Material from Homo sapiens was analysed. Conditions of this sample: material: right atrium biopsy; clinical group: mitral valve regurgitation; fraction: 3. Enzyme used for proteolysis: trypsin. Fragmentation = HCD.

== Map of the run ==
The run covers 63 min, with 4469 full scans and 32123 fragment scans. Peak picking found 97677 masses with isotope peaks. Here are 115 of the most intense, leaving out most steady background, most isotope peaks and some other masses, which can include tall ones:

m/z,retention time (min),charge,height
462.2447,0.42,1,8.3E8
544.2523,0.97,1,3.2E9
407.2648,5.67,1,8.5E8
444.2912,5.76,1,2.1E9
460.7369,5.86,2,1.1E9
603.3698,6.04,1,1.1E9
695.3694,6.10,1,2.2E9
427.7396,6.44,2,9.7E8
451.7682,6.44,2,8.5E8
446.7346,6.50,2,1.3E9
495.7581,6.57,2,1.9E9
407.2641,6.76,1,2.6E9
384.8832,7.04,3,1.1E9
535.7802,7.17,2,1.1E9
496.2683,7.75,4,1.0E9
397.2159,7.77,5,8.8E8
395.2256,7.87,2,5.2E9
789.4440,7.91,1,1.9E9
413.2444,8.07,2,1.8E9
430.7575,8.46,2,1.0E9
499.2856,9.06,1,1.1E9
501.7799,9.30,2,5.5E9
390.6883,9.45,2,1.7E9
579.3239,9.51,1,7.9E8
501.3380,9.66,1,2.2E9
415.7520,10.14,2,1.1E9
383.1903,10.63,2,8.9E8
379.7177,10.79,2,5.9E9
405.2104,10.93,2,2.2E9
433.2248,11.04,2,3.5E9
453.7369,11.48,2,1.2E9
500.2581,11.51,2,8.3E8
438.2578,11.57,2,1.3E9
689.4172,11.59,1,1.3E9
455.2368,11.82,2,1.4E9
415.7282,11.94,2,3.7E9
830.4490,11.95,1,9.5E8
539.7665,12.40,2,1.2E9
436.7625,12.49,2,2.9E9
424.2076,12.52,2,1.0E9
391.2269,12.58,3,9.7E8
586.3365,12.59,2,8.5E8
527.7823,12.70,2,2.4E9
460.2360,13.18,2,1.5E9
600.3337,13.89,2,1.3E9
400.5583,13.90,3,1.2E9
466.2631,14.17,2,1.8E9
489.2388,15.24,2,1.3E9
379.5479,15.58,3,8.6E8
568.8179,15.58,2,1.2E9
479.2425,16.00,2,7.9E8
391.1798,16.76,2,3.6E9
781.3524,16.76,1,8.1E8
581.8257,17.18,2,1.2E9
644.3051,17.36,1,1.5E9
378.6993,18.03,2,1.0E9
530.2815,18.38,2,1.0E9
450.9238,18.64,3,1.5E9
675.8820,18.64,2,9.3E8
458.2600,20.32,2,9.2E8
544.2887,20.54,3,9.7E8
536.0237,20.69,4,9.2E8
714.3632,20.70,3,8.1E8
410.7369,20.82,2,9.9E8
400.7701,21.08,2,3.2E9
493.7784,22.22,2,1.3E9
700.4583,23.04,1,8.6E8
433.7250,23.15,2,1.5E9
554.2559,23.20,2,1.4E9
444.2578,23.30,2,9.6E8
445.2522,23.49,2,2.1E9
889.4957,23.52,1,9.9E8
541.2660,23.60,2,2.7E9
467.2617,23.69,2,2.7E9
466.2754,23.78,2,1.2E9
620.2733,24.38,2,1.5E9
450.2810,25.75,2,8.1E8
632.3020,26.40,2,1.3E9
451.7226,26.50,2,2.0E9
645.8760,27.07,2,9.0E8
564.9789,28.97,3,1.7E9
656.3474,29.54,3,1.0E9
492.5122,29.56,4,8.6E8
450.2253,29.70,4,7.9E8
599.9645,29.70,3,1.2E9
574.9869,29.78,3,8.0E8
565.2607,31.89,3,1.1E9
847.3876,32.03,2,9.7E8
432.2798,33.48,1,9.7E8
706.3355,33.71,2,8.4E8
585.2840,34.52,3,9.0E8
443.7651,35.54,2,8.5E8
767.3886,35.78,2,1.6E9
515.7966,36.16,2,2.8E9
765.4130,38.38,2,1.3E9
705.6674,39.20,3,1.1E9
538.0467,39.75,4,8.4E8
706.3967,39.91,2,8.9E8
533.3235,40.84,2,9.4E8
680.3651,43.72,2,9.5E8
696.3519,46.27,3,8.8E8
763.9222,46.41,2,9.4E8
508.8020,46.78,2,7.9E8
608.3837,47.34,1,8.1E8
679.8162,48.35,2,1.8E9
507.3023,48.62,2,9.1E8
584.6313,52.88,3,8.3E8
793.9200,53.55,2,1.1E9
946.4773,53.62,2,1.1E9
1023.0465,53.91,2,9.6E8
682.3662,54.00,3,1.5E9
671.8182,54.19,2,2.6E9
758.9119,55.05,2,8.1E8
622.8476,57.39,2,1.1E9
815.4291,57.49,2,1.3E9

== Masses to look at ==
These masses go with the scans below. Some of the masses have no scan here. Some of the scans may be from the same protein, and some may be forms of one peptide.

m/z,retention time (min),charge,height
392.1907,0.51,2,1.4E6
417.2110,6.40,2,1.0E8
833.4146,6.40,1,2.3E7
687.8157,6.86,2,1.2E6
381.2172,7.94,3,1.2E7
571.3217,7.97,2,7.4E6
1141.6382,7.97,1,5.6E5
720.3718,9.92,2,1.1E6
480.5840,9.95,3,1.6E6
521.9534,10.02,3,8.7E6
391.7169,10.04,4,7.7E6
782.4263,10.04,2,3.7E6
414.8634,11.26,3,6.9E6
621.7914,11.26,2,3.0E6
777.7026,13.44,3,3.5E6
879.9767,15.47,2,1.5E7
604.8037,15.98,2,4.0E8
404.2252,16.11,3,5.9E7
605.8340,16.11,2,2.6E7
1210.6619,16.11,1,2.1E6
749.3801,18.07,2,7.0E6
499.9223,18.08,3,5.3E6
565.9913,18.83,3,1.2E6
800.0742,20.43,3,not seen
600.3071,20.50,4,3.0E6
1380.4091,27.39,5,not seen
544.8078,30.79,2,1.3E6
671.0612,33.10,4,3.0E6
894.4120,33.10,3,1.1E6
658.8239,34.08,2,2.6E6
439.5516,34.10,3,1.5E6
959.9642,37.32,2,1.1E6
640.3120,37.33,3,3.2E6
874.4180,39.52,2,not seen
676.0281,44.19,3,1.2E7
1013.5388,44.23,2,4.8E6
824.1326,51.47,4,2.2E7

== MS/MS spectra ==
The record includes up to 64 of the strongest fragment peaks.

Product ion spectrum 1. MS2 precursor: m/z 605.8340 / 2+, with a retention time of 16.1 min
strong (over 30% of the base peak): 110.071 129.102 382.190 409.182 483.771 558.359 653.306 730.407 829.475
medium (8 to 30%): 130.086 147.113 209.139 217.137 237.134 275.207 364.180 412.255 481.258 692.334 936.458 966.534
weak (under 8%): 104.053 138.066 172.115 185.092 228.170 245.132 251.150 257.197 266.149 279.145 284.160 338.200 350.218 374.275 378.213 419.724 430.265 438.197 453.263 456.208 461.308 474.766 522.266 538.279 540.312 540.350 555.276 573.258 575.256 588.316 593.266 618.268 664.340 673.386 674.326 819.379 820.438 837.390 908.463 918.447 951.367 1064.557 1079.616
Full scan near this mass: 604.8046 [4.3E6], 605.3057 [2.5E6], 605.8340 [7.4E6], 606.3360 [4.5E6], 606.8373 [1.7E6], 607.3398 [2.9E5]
Top hit: MLHVGDPSVKK
P(correct): 99%
What each peak is: 558.359 (y5), 382.190 (b3), 483.771 (y9(2+)), 129.102 (y1-18), 730.407 (y7), 110.071 (immonium H), 829.475 (y8), 653.306 (b6), 409.182 (HVGD internal), 275.207 (y2), 217.137 (a2), 966.534 (y9), 237.134 (HV internal), 147.113 (y1), 481.258 (b4), 209.139 (HV-28 internal), 412.255 (PSVK internal), 130.086 (y1-17), 936.458 (b9), 364.180 (b3-18), 918.447 (b9-18), 819.379 (b8-18), 284.160 (PSV internal), 540.312 (y10(2+)), 837.390 (b8), 251.150 (LH internal), 228.170 (VK internal), 540.350 (y5-18), 257.197 (y2-18), 453.263 (a4), 266.149 (PSV-18 internal), 908.463 (a9), 104.053 (immonium M), 374.275 (y3), 538.279 (b5), 1064.557 (b10), 474.766 (y9-18(2+)), 673.386 (y6), 245.132 (b2), 1079.616 (y10), 185.092 (PS internal), 461.308 (y4), 350.218 (LHV internal)

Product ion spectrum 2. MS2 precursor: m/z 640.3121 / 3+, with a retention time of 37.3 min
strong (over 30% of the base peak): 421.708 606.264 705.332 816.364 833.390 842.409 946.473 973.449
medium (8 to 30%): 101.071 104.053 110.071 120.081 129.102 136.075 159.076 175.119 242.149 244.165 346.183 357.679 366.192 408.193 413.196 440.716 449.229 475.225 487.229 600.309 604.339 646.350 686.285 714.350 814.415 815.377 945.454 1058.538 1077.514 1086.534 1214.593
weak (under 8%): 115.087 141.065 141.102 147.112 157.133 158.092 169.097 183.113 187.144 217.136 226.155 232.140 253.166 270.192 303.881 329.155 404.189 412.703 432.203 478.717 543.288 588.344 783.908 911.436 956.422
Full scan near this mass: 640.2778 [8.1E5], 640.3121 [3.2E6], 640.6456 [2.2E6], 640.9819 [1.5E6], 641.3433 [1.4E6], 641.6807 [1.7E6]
Top hit: LRDGTGNQMLQVMENGR
P(correct): 99%
What each peak is: 833.390 (y7), 606.264 (y5), 705.332 (y6), 842.409 (b8), 946.473 (y8), 973.449 (b9), 421.708 (b8(2+)), 816.364 (y7-17), 475.225 (y4), 104.053 (immonium M), 945.454 (a9), 714.350 (b7), 346.183 (y3), 1086.534 (b10), 101.071 (immonium Q), 1077.514 (y9), 814.415 (a8), 1058.538 (a10), 413.196 (b8-17(2+)), 242.149 (LQ internal), 1214.593 (b11), 487.229 (b9(2+)), 815.377 (y7-18), 408.193 (y7-18(2+)), 175.119 (y1), 600.309 (b6), 357.679 (b7(2+)), 159.076 (GT internal), 141.065 (GT-18 internal), 412.703 (b8-18(2+)), 543.288 (b5), 956.422 (b9-17), 158.092 (y1-17), 478.717 (b9-17(2+)), 232.140 (y2), 329.155 (y3-17), 253.166 (b2-17), 270.192 (b2)

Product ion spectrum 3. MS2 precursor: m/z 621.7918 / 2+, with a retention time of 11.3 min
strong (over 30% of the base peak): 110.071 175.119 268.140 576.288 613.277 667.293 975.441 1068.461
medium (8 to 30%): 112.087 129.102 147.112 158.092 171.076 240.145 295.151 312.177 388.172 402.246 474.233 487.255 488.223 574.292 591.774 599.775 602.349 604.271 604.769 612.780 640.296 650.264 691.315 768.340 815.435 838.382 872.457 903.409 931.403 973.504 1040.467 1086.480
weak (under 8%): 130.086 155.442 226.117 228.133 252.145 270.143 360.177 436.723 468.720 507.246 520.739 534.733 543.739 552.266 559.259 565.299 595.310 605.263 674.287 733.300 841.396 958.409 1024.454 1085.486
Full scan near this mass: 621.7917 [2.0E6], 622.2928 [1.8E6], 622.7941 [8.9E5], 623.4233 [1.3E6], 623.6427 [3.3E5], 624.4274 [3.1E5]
Top hit: [Gln->pyro-Glu]-QRHFDTYHR
P(correct): 99%
What each peak is: 576.288 (y4), 175.119 (y1), 667.293 (b5), 613.277 (precursor-17(2+)), 975.441 (y7), 268.140 (b2), 110.071 (immonium H), 1068.461 (b8), 838.382 (y6), 931.403 (b7), 612.780 (precursor-18(2+)), 691.315 (y5), 1040.467 (a8), 240.145 (a2), 388.172 (b3-17), 650.264 (b5-17), 903.409 (a7), 488.223 (y7(2+)), 112.087 (immonium R-17), 295.151 (y2-17), 768.340 (b6), 312.177 (y2), 158.092 (y1-17), 534.733 (b8(2+)), 552.266 (b4), 559.259 (y4-17), 674.287 (y5-17), 958.409 (y7-17)

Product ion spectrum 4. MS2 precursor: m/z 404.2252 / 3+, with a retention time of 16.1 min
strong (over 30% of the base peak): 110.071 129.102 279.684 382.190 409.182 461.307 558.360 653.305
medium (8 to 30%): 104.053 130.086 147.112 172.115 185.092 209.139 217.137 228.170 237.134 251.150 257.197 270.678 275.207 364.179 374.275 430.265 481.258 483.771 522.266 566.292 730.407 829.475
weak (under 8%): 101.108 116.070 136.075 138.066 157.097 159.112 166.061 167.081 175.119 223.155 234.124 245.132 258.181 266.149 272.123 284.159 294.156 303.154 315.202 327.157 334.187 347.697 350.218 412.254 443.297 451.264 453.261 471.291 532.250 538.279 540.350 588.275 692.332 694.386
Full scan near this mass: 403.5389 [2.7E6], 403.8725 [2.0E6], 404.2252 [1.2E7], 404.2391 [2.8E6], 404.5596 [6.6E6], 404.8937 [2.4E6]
Same neutral mass as scan 1, at another charge and at about the same time. Shared peaks include scan 1's y1, y2, y3, y4, y5, y7, y8 and y9(2+).
Top hit: MLHVGDPSVKK
P(correct): 99%
What each peak is: 129.102 (y1-18), 279.684 (y5(2+)), 409.182 (HVGD internal), 110.071 (immonium H), 382.190 (b3), 461.307 (y4), 653.305 (b6), 558.360 (y5), 275.207 (y2), 217.137 (a2), 251.150 (LH internal), 237.134 (HV internal), 104.053 (immonium M), 209.139 (HV-28 internal), 270.678 (y5-18(2+)), 147.112 (y1), 130.086 (y1-17), 374.275 (y3), 730.407 (y7), 481.258 (b4), 228.170 (VK internal), 829.475 (y8), 483.771 (y9(2+)), 185.092 (PS internal), 364.179 (b3-18), 257.197 (y2-18), 157.097 (VG internal), 266.149 (PSV-18 internal), 443.297 (y4-18), 284.159 (PSV internal), 412.254 (PSVK internal), 350.218 (LHV internal), 167.081 (PS-18 internal), 538.279 (b5), 223.155 (LH-28 internal), 540.350 (y5-18), 315.202 (SVK internal), 453.261 (a4), 294.156 (HVG internal), 272.123 (VGD internal), 258.181 (y2-17), 327.157 (b6(2+)), 101.108 (immonium K), 245.132 (b2)

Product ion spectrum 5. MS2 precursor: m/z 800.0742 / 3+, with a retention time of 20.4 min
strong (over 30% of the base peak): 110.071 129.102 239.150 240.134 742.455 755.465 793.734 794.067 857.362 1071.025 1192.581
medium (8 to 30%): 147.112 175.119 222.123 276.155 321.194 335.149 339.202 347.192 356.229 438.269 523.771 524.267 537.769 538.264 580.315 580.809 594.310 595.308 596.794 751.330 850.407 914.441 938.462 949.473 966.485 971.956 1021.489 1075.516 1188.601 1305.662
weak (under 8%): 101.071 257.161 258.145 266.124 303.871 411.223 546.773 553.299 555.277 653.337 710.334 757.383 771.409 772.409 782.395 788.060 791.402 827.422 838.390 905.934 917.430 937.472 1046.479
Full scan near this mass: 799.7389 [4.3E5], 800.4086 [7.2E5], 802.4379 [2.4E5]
Top hit: QKVVDQEQHLPEKQDTFAEK with an M+1 precursor
P(correct): 99%
What each peak is: 1192.581 (y10), 794.067 (precursor-17(3+)), 129.102 (y1-18), 1071.025 (y18(2+)), 240.134 (b2-17), 793.734 (precursor-18(3+)), 239.150 (b2-18), 110.071 (immonium H), 1021.489 (y17(2+)), 971.956 (y16(2+)), 596.794 (y10(2+)), 538.264 (b9-17(2+)), 339.202 (b3-17), 595.308 (y5), 356.229 (b3), 147.112 (y1), 537.769 (b9-18(2+)), 1188.601 (b10-17), 850.407 (y14(2+)), 966.485 (y8), 594.310 (b10-18(2+)), 1305.662 (y11), 914.441 (y15(2+)), 347.192 (y3), 1075.516 (b9-17), 438.269 (b4-17), 276.155 (y2), 938.462 (b8-17), 258.145 (y2-18), 838.390 (y7), 653.337 (y11(2+)), 710.334 (y6), 257.161 (b2), 905.934 (y15-17(2+)), 266.124 (QH internal), 101.071 (a1), 771.409 (b13-18(2+)), 553.299 (b5-17), 827.422 (b7), 546.773 (b9(2+)), 937.472 (b8-18)

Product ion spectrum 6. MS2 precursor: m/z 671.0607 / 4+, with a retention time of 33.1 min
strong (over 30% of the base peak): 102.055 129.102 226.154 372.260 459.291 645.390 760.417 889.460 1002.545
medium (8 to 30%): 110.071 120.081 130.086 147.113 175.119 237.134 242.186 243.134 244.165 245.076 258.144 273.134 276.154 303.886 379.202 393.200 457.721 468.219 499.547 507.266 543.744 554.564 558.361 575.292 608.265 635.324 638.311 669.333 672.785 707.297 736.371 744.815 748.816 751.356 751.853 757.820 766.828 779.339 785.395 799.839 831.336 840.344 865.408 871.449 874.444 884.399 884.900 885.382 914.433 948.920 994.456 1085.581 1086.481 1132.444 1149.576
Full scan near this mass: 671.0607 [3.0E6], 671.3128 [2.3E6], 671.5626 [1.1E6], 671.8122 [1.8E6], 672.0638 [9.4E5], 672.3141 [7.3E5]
Top hit: SKDHFGLEGDEESTM[Oxidation]LEDSVSPKK
P(correct): 99%
What each peak is: 129.102 (y1-18), 760.417 (y7), 889.460 (y8), 1002.545 (y9), 372.260 (y3), 459.291 (y4), 102.055 (immonium E), 226.154 (PK internal), 645.390 (y6), 147.113 (y1), 608.265 (b11(2+)), 757.820 (b14-18(2+)), 707.297 (b13-18(2+)), 543.744 (b10(2+)), 120.081 (immonium F), 840.344 (b15(2+)), 785.395 (b7), 110.071 (immonium H), 672.785 (b12(2+)), 831.336 (b15-18(2+)), 130.086 (y1-17), 558.361 (y5), 468.219 (b4), 914.433 (b8), 871.449 (y8-18), 1149.576 (y10), 393.200 (b7(2+)), 1086.481 (b10), 1085.581 (y10-64), 884.900 (y16(2+)+i), 766.828 (b14(2+)), 865.408 (y23(3+)), 669.333 (y12(2+)), 245.076 (DE internal), 575.292 (y10(2+)), 884.399 (y16(2+)), 243.134 (LE internal), 457.721 (b8(2+)), 948.920 (y17(2+))

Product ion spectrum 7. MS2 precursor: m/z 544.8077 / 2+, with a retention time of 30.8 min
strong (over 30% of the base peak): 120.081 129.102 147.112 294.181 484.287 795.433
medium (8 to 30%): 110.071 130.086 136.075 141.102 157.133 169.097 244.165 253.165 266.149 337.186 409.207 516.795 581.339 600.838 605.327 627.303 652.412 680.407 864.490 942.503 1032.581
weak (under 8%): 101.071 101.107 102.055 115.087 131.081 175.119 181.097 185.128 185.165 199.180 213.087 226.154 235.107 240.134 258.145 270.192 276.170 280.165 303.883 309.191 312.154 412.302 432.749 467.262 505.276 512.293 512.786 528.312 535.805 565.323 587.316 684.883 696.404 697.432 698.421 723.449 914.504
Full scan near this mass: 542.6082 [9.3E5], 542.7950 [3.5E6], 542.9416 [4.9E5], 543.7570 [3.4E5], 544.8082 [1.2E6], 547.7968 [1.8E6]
Top hit: KELVNPNFK
P(correct): 40%
What each peak is: 795.433 (b7), 294.181 (y2), 129.102 (y1-18), 147.112 (y1), 120.081 (immonium F), 130.086 (y1-17), 942.503 (b8), 276.170 (y2-18), 240.134 (b2-18), 505.276 (y4), 535.805 (precursor-18(2+)), 258.145 (b2), 102.055 (immonium E), 914.504 (a8), 101.107 (a1)

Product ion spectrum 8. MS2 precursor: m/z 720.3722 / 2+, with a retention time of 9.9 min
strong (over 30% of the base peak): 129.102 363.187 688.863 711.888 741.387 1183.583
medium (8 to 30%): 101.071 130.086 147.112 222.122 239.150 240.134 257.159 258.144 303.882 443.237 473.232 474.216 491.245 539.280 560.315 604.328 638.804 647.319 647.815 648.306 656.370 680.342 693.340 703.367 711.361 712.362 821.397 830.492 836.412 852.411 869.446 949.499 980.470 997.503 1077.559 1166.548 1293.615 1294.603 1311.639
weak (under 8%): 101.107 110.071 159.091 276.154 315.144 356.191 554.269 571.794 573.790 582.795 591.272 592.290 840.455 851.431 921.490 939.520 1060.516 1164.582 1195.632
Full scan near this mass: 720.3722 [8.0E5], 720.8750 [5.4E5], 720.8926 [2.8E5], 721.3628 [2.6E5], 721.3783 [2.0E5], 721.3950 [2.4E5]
Top hit: KQWQQHIQSEK
P(correct): 99%
What each peak is: 129.102 (y1-18), 1183.583 (y9), 363.187 (y3), 741.387 (y6), 647.815 (y10-17(2+)), 240.134 (b2-17), 491.245 (y4), 949.499 (b7), 647.319 (b10(2+)), 239.150 (b2-18), 147.112 (y1), 997.503 (y8), 869.446 (y7), 836.412 (b6), 1077.559 (b8), 604.328 (y5), 1311.639 (y10), 257.159 (b2), 474.216 (y4-17), 1294.603 (y10-17), 130.086 (y1-17), 980.470 (y8-17), 711.361 (precursor-18(2+)), 473.232 (y4-18), 101.071 (immonium Q), 852.411 (y7-17), 1293.615 (b10), 539.280 (b8(2+)), 1166.548 (y9-17), 258.144 (y2-18), 638.804 (b10-17(2+)), 443.237 (b3), 582.795 (b9(2+)), 315.144 (QW internal), 554.269 (b4-17), 592.290 (y9(2+)), 851.431 (y7-18), 101.107 (a1), 276.154 (y2), 573.790 (b9-18(2+)), 110.071 (immonium H), 1164.582 (b9), 1060.516 (b8-17), 159.091 (immonium W)

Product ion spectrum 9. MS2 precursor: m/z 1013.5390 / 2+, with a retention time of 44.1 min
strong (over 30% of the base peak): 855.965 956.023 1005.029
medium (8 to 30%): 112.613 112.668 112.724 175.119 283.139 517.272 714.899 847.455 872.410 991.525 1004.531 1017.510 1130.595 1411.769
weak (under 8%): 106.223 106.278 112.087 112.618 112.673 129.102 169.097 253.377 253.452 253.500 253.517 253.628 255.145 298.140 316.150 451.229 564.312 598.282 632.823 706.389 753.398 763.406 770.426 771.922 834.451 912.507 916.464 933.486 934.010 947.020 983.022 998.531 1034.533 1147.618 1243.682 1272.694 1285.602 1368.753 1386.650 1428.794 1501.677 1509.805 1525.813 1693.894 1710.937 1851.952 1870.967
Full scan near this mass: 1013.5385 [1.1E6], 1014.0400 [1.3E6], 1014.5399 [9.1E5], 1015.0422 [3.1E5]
Top hit: DSIPANPALLTYPRPGTSR
P(correct): 99%
What each peak is: 956.023 (y18(2+)), 855.965 (y16(2+)), 1005.029 (precursor-17(2+)), 283.139 (PAN internal), 1004.531 (precursor-18(2+)), 714.899 (y13(2+)), 517.272 (y5), 1411.769 (y13-17), 175.119 (y1), 1130.595 (y10-17), 847.455 (y16-17(2+)), 1017.510 (y9-17), 1428.794 (y13), 753.398 (y7-17), 770.426 (y7), 916.464 (y8-17), 169.097 (PA internal), 1509.805 (b14), 1693.894 (y16-17), 298.140 (b3-18), 912.507 (y17(2+)), 564.312 (PANPAL internal), 947.020 (y18-18(2+)), 771.922 (y14(2+)), 1147.618 (y10), 1034.533 (y9), 763.406 (y14-17(2+)), 933.486 (y8), 1243.682 (y11-17), 451.229 (PANPA internal), 1710.937 (y16), 1851.952 (b18), 706.389 (y13-17(2+)), 1525.813 (y14-17), 112.087 (immonium R-17), 316.150 (b3), 598.282 (b6)

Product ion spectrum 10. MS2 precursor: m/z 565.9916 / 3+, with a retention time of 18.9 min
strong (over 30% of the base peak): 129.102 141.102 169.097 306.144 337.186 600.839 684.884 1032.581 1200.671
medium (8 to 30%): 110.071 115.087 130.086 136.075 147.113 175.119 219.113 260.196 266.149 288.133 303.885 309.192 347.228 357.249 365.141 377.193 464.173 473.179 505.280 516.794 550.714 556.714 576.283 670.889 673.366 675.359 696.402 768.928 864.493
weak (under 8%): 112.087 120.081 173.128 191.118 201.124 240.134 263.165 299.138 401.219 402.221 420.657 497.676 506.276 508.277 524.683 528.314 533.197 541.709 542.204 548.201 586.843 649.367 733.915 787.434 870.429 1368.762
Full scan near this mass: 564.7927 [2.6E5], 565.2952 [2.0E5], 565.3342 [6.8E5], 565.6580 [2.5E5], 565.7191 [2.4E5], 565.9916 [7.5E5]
Top hit: VTISVDKSKNQFSLK with an M+2 precursor
P(correct): 70%
What each peak is: 129.102 (y1-18), 347.228 (y3), 147.113 (y1), 260.196 (y2), 864.493 (y7), 130.086 (y1-17), 173.128 (a2), 120.081 (immonium F), 201.124 (b2)

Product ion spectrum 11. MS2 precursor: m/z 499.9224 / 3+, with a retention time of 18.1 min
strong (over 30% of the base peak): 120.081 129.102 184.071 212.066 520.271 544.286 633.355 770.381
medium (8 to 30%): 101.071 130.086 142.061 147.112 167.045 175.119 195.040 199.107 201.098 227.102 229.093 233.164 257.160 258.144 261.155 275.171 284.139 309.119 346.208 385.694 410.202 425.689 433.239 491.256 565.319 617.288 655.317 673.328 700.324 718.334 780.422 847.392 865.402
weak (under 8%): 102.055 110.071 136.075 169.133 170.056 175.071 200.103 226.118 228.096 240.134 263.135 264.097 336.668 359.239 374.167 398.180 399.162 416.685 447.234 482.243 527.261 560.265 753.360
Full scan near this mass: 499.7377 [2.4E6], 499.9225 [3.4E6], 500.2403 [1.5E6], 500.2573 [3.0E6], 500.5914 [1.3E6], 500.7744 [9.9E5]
Top hit: KQSSEGTFLSSAQK
P(correct): 99%
What each peak is: 520.271 (y5), 120.081 (b2-18(2+)), 633.355 (y6), 129.102 (y1-18), 718.334 (b7), 700.324 (b7-18), 865.402 (b8), 433.239 (y4), 147.112 (y1), 780.422 (y7), 847.392 (b8-18), 617.288 (b6), 258.144 (y2-17), 257.160 (b2), 130.086 (y1-17), 346.208 (y3), 275.171 (y2), 101.071 (immonium Q), 560.265 (b5), 240.134 (b2-17), 102.055 (immonium E), 374.167 (SSAQ internal)
Another precursor seems to contribute: NNPEPWNK (2+, m/z 499.74): 229.093 (b2), 261.155 (y2), 447.234 (y3), 544.286 (y4), 673.328 (y5), 770.381 (y6)

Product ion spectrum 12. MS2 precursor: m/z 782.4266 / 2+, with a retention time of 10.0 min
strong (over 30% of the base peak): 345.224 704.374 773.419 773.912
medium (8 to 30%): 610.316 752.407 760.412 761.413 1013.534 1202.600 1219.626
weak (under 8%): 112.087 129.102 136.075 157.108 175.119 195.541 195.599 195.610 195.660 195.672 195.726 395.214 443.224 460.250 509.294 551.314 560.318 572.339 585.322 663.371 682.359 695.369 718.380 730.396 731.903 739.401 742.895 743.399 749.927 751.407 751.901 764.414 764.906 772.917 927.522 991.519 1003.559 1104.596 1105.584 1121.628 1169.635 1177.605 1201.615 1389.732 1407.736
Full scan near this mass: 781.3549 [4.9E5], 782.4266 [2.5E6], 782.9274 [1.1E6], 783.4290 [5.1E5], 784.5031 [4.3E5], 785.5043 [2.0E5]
Top hit: THRRPGAVATGDIGR
P(correct): 99%
What each peak is: 773.912 (precursor-17(2+)), 773.419 (precursor-18(2+)), 345.224 (y3), 1219.626 (b12), 610.316 (b12(2+)), 1013.534 (y11), 1202.600 (b12-17), 175.119 (y1), 695.369 (b14(2+)), 551.314 (b4), 1389.732 (b14), 1169.635 (y12), 395.214 (b3), 663.371 (y13(2+)), 157.108 (y1-18), 585.322 (y12(2+)), 731.903 (y14(2+)), 443.224 (y4-17), 112.087 (immonium R-17), 460.250 (y4), 1104.596 (b11), 1201.615 (b12-18)

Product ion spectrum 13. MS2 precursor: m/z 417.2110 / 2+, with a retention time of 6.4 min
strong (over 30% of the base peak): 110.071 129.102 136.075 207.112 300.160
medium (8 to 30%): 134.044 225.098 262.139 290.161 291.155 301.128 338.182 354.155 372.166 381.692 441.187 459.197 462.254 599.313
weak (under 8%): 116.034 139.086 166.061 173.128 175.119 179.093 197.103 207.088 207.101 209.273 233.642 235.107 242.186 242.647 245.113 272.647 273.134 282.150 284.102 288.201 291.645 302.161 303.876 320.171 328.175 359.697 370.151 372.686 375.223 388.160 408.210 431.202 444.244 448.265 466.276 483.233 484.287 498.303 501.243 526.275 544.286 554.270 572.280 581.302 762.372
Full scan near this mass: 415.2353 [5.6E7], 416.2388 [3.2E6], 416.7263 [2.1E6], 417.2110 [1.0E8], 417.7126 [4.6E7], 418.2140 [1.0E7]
Top hit: AYHSLKD
P(correct): 99%
What each peak is: 136.075 (immonium Y), 207.112 (a2), 110.071 (immonium H), 300.160 (y5(2+)), 225.098 (HS internal), 599.313 (y5), 134.044 (y1), 262.139 (y2), 462.254 (y4), 372.166 (b3), 441.187 (b4-18), 459.197 (b4), 354.155 (b3-18), 338.182 (HSL internal), 381.692 (y6(2+)), 291.155 (y5-18(2+)), 301.128 (YH internal), 554.270 (b5-18), 207.088 (HS-18 internal), 466.276 (HSLK internal), 581.302 (y5-18), 375.223 (y3), 320.171 (HSL-18 internal), 291.645 (y5-17(2+)), 245.113 (y2-17), 235.107 (b2), 572.280 (b5), 388.160 (YHS internal), 544.286 (a5), 242.186 (LK internal), 116.034 (y1-18), 431.202 (a4), 444.244 (y4-18), 372.686 (y6-18(2+)), 273.134 (YH-28 internal), 762.372 (y6), 197.103 (HS-28 internal), 501.243 (YHSL internal), 370.151 (YHS-18 internal)

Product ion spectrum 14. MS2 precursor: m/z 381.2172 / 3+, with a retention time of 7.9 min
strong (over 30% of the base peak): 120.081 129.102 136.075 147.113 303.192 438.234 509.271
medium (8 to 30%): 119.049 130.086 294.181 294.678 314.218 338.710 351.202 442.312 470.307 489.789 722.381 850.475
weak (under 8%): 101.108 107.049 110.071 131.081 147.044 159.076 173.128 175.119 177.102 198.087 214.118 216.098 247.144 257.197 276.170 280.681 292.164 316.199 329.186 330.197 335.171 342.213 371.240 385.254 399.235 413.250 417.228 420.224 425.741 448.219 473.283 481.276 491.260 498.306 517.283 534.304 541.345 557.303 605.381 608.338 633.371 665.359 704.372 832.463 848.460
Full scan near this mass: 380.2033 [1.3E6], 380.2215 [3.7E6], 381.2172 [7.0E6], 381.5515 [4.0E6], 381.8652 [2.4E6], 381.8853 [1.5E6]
Top hit: YKKGGVASGFK
P(correct): 99%
What each peak is: 136.075 (immonium Y), 129.102 (y1-18), 120.081 (immonium F), 438.234 (y4), 509.271 (y5), 147.113 (y1), 130.086 (y1-17), 722.381 (y8), 351.202 (y3), 294.181 (y2), 314.218 (KKG internal), 489.789 (y10(2+)), 850.475 (y9), 198.087 (ASG-18 internal), 342.213 (KGGV internal), 425.741 (y9(2+)), 848.460 (b9), 216.098 (ASG internal), 633.371 (b6), 491.260 (y5-18), 371.240 (KKGG internal), 159.076 (AS internal), 292.164 (b2), 276.170 (y2-18), 257.197 (KK internal), 534.304 (b5), 101.108 (immonium K), 665.359 (y7), 832.463 (y9-18), 131.081 (AS-28 internal), 214.118 (GGV internal), 420.224 (y4-18), 481.276 (y10-17(2+)), 704.372 (y8-18), 417.228 (y9-17(2+)), 608.338 (y6)

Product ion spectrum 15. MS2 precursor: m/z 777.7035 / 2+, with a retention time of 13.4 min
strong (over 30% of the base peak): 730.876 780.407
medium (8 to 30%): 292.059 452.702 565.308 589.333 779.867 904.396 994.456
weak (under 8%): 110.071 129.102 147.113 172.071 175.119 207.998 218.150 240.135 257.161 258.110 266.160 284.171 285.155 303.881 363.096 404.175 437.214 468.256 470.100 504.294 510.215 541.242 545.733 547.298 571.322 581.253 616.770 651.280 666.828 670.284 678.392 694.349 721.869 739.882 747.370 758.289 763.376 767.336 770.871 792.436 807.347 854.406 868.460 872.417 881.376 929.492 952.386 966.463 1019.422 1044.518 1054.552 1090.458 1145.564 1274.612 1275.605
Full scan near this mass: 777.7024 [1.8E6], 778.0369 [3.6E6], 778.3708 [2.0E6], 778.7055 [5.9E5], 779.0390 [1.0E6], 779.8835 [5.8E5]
Top hit: no confident match

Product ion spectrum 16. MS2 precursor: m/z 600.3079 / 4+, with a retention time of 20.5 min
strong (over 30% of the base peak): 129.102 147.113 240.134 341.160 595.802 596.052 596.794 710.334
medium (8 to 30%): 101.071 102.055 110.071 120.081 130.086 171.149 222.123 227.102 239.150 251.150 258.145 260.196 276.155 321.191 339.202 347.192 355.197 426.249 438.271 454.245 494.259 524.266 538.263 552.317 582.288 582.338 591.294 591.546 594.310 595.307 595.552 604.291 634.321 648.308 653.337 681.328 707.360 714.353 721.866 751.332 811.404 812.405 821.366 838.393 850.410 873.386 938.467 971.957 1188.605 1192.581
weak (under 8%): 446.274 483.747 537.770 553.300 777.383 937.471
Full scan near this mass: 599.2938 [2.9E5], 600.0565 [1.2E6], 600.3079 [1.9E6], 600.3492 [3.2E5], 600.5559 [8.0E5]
Top hit: QKVVDQEQHLPEKQDTFAEK with an M+1 precursor
P(correct): 99%
What each peak is: 129.102 (y1-18), 595.802 (precursor-17(4+)), 240.134 (b2-17), 596.794 (y10(2+)), 710.334 (y6), 147.113 (y1), 596.052 (precursor-17(4+)+i), 1192.581 (y10), 239.150 (b2-18), 595.307 (y5), 110.071 (immonium H), 339.202 (b3-17), 130.086 (y1-17), 971.957 (y16(2+)), 595.552 (precursor-18(4+)), 838.393 (y7), 101.071 (a1), 538.263 (b9-17(2+)), 347.192 (y3), 850.410 (y14(2+)), 653.337 (y11(2+)), 648.308 (y16(3+)), 120.081 (b2-18(2+)), 251.150 (HL internal), 681.328 (y17(3+)), 821.366 (y7-17), 494.259 (y4), 594.310 (b10-18(2+)), 258.145 (y2-18), 276.155 (y2), 355.197 (PEK internal), 707.360 (b12-18(2+)), 227.102 (PE internal), 938.467 (b8-18+i), 524.266 (y13(3+)), 438.271 (b4-17), 552.317 (b5-18), 102.055 (immonium E), 721.866 (y12(2+)), 714.353 (y18(3+)), 1188.605 (b10-17), 777.383 (y13-17(2+)), 553.300 (b5-17), 483.747 (y8(2+)), 937.471 (b8-18), 537.770 (b9-18(2+))

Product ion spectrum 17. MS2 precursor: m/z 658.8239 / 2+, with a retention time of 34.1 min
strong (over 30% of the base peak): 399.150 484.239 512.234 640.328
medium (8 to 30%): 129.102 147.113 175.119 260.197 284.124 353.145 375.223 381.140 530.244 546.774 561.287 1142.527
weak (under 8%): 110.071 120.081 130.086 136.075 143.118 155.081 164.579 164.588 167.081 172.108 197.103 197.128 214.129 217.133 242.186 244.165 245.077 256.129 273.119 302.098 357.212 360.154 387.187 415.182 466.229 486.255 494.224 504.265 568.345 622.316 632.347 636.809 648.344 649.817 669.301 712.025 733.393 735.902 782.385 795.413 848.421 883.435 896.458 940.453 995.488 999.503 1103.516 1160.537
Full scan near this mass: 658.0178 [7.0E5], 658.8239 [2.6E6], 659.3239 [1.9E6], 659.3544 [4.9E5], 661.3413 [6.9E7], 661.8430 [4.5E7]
Top hit: GRYGTLFTMDR
P(correct): 90%
What each peak is: 175.119 (y1), 1142.527 (b10), 1103.516 (y9), 940.453 (y8), 197.103 (b2-17), 136.075 (immonium Y), 669.301 (y5), 214.129 (b2), 896.458 (b8), 782.385 (y6), 649.817 (precursor-18(2+)), 795.413 (b7), 273.119 (y2-17), 120.081 (immonium F), 648.344 (b6), 883.435 (y7)

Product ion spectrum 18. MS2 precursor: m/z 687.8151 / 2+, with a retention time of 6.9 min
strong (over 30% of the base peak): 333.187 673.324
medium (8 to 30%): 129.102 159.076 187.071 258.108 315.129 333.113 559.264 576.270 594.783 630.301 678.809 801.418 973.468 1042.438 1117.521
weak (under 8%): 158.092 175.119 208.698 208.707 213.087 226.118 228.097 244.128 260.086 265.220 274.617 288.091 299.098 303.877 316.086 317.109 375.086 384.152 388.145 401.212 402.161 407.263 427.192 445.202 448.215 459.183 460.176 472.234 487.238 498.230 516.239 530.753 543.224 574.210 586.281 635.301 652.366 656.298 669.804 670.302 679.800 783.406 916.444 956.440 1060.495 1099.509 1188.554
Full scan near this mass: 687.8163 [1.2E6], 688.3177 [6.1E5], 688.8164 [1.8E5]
Top hit: DAAGSGDKPGADTGR
P(correct): 99%
What each peak is: 673.324 (y7), 333.187 (y3), 187.071 (b2), 594.783 (y13(2+)), 801.418 (y8), 1117.521 (y12), 630.301 (y14(2+)), 559.264 (y12(2+)), 973.468 (y10), 1042.438 (b12), 678.809 (precursor-18(2+)), 258.108 (b3), 159.076 (a2), 576.270 (y6), 315.129 (b4), 1060.495 (y11), 530.753 (y11(2+)), 916.444 (y9), 175.119 (y1), 487.238 (y10(2+)), 401.212 (y8(2+)), 448.215 (y4), 574.210 (b7), 317.109 (GSGD internal), 244.128 (DK internal), 384.152 (b5-18), 226.118 (PGA internal), 402.161 (b5), 1188.554 (y13), 1099.509 (y12-18), 459.183 (b6), 656.298 (y7-17), 260.086 (SGD internal), 956.440 (y10-17), 158.092 (y1-17), 783.406 (y8-18)

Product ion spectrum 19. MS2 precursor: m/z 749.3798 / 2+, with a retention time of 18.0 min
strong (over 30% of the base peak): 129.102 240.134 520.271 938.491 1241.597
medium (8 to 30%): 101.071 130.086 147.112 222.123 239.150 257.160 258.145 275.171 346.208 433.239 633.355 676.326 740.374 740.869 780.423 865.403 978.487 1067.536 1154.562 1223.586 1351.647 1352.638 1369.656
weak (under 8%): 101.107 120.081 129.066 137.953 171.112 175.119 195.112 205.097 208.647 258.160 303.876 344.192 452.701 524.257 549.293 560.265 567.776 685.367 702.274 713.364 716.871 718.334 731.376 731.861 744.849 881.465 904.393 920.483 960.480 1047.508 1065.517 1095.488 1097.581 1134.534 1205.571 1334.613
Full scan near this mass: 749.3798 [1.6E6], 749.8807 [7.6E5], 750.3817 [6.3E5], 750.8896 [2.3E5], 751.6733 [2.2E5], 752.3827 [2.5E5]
The same neutral mass as scan 11, at another charge and at about the same time. Recurring here: that scan's b8, y1, y2, y3, y4, y5, y6 and y7.
Top hit: KQSSEGTFLSSAQK
P(correct): 99%
What each peak is: 129.102 (y1-18), 1241.597 (y12), 240.134 (b2-17), 520.271 (y5), 938.491 (y9), 740.869 (precursor-17(2+)), 1369.656 (y13), 1154.562 (y11), 239.150 (b2-18), 1223.586 (b12), 1352.638 (y13-17), 257.160 (b2), 147.112 (y1), 258.145 (y2-17), 740.374 (precursor-18(2+)), 865.403 (b8), 433.239 (y4), 633.355 (y6), 1067.536 (y10), 978.487 (b9), 130.086 (y1-17), 101.071 (immonium Q), 676.326 (b13(2+)), 780.423 (y7), 1351.647 (b13), 346.208 (y3), 275.171 (y2), 560.265 (b5), 881.465 (y8), 1065.517 (b10), 1205.571 (b12-18), 344.192 (b3), 120.081 (immonium F), 1047.508 (b10-18), 1334.613 (b13-17), 101.107 (a1), 718.334 (b7), 920.483 (y9-18), 524.257 (b10-18(2+)), 1134.534 (b11-18), 960.480 (b9-18), 567.776 (b11-18(2+))

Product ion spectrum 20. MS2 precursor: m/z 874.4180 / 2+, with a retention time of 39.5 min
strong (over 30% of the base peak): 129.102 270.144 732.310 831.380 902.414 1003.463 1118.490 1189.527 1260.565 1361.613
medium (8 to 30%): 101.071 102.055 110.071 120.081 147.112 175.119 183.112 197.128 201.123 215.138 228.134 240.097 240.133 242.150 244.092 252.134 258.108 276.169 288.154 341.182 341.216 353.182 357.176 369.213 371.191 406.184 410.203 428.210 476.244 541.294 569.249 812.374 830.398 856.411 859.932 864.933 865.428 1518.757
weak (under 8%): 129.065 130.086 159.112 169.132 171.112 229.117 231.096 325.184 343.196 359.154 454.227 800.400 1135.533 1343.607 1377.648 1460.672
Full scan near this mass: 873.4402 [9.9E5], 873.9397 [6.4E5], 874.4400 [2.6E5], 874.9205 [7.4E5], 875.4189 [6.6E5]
Top hit: LSSVTAADTAVYYC[Carbamidomethyl]AR
P(correct): 99%
What each peak is: 1361.613 (y12), 1189.527 (y10), 1118.490 (y9), 1260.565 (y11), 1003.463 (y8), 270.144 (b3-18), 732.310 (y5), 902.414 (y7), 831.380 (y6), 258.108 (AAD internal), 201.123 (b2), 569.249 (y4), 175.119 (y1), 288.154 (b3), 369.213 (b4-18), 183.112 (b2-18), 406.184 (y3), 541.294 (b6-18), 359.154 (TAAD internal), 171.112 (AV internal), 1460.672 (y13), 1343.607 (y12-18), 343.196 (VTAA internal)

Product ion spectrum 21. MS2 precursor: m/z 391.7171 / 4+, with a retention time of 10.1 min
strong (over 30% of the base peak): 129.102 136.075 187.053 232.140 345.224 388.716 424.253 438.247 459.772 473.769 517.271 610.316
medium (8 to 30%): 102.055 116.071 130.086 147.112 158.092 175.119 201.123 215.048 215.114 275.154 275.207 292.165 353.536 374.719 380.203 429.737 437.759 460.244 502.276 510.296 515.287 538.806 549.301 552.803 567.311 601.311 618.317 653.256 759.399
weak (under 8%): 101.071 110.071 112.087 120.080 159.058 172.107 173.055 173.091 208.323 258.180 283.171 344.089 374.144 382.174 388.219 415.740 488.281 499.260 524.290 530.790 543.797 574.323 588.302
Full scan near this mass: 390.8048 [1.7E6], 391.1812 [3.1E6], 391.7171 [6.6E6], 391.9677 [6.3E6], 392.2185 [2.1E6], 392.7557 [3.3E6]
Same neutral mass as scan 12, in a different charge state and at about the same time. Shared peaks include that scan's b12(2+), y1 and y3.
Top hit: THRRPGAVATGDIGR
P(correct): 99%
What each peak is: 232.140 (y2), 345.224 (y3), 473.769 (b9(2+)), 438.247 (b8(2+)), 610.316 (b12(2+)), 517.271 (y5), 388.716 (b7(2+)), 515.287 (b10-18(2+)), 601.311 (b12-18(2+)), 175.119 (y1), 552.803 (b11(2+)), 215.114 (y2-17), 380.203 (b7-17(2+)), 429.737 (b8-17(2+)), 158.092 (y1-17), 618.317 (y6), 759.399 (b7-17), 543.797 (b11-18(2+)), 499.260 (y5-18), 173.091 (AT internal), 110.071 (immonium H), 524.290 (b10(2+)), 112.087 (immonium R-17), 173.055 (GD internal)

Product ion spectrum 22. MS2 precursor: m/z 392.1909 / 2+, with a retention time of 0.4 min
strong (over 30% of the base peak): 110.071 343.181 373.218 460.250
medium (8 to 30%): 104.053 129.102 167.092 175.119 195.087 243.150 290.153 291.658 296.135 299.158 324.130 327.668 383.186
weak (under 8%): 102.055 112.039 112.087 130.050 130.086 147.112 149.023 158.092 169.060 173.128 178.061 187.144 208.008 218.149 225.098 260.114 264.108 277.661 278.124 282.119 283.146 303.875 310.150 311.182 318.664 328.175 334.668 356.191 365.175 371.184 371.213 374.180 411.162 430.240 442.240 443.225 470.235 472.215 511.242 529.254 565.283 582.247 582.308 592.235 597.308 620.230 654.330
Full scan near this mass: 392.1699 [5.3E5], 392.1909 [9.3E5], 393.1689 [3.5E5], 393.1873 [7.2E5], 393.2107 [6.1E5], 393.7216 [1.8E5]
Top hit: [Acetyl]-SGHSPTR
P(correct): 99%
What each peak is: 460.250 (y4), 110.071 (immonium H), 373.218 (y3), 175.119 (y1), 296.135 (a3), 299.158 (y5(2+)), 383.186 (precursor-18(2+)), 290.153 (y5-18(2+)), 324.130 (b3), 195.087 (GH internal), 167.092 (GH-28 internal), 327.668 (y6(2+)), 318.664 (y6-18(2+)), 654.330 (y6), 597.308 (y5), 411.162 (b4), 225.098 (HS internal), 282.119 (GHS internal), 130.050 (b1), 442.240 (y4-18), 158.092 (y1-17), 112.087 (immonium R-17), 443.225 (y4-17), 169.060 (b2-18), 102.055 (a1), 356.191 (y3-17), 264.108 (GHS-18 internal)

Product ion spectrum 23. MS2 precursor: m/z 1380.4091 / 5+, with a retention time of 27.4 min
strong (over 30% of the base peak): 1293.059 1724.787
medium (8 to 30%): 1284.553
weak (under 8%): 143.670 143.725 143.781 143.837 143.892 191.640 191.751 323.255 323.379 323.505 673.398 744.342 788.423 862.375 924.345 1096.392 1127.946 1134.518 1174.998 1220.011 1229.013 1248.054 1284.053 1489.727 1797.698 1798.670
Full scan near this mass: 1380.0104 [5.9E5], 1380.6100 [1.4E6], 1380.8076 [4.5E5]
Top hit: no peptide assigned

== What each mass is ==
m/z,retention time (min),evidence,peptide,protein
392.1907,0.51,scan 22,[Acetyl]-SGHSPTR,DNPEP
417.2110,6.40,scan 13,AYHSLKD,PKP2
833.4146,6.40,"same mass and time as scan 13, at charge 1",AYHSLKD,PKP2
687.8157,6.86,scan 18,DAAGSGDKPGADTGR,MRPL53
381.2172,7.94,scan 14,YKKGGVASGFK,GSN
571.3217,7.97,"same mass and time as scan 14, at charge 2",YKKGGVASGFK,GSN
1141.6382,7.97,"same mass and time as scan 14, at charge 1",YKKGGVASGFK,GSN
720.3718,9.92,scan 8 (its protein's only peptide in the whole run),KQWQQHIQSEK,ZC3H7B (rests on one peptide)
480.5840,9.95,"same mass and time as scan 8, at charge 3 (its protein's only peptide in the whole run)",KQWQQHIQSEK,ZC3H7B (rests on one peptide)
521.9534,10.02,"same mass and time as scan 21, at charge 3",THRRPGAVATGDIGR,MRPL3
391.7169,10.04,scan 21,THRRPGAVATGDIGR,MRPL3
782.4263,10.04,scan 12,THRRPGAVATGDIGR,MRPL3
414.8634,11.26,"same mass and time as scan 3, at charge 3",[Gln->pyro-Glu]-QRHFDTYHR,PKP2
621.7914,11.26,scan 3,[Gln->pyro-Glu]-QRHFDTYHR,PKP2
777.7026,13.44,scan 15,unassigned,-
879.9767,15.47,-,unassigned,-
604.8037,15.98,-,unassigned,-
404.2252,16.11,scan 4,MLHVGDPSVKK,PKP2
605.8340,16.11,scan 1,MLHVGDPSVKK,PKP2
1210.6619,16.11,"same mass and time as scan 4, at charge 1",MLHVGDPSVKK,PKP2
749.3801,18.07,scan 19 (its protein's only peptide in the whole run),KQSSEGTFLSSAQK,TOM1L2 (rests on one peptide)
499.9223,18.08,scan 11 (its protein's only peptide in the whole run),KQSSEGTFLSSAQK,TOM1L2 (rests on one peptide)
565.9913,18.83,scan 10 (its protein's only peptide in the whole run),VTISVDKSKNQFSLK with an M+2 precursor (uncertain),"IGHV4-4, if the peptide is right (rests on one peptide)"
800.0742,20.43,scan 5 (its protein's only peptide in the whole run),QKVVDQEQHLPEKQDTFAEK with an M+1 precursor,VPS13A (rests on one peptide)
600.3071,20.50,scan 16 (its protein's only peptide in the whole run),QKVVDQEQHLPEKQDTFAEK with an M+1 precursor,VPS13A (rests on one peptide)
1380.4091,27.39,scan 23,unassigned,-
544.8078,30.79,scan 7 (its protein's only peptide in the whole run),KELVNPNFK (only a guess),"RBL2, if the peptide is right (rests on one peptide)"
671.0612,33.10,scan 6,SKDHFGLEGDEESTM[Oxidation]LEDSVSPKK,TLN1
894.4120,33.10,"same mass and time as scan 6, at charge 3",SKDHFGLEGDEESTM[Oxidation]LEDSVSPKK,TLN1
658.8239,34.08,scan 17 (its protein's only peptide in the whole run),GRYGTLFTMDR,TGFBI (rests on one peptide)
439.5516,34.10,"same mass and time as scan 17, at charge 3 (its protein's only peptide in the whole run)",GRYGTLFTMDR,TGFBI (rests on one peptide)
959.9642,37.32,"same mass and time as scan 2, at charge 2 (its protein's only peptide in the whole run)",LRDGTGNQMLQVMENGR,VPS13A (rests on one peptide)
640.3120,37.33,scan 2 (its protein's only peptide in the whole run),LRDGTGNQMLQVMENGR,VPS13A (rests on one peptide)
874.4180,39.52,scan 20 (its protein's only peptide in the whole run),LSSVTAADTAVYYC[Carbamidomethyl]AR,IGHV4-4 (or a close relative) (rests on one peptide)
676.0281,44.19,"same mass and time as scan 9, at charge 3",DSIPANPALLTYPRPGTSR,PKP2
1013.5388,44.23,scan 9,DSIPANPALLTYPRPGTSR,PKP2
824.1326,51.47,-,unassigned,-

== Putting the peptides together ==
- Scans 1, 3, 4, 9 and 13: 4 peptides of Plakophilin-2 (PKP2, Q99959). These scans cover residues 211-219, 232-250, 737-747 and 875-881 of its 881 residues.
- Scans 2, 5 and 16: 2 peptides of Intermembrane lipid transfer protein VPS13A (VPS13A, Q96RL7). These scans cover residues 123-142 and 3053-3069 of its 3174 residues.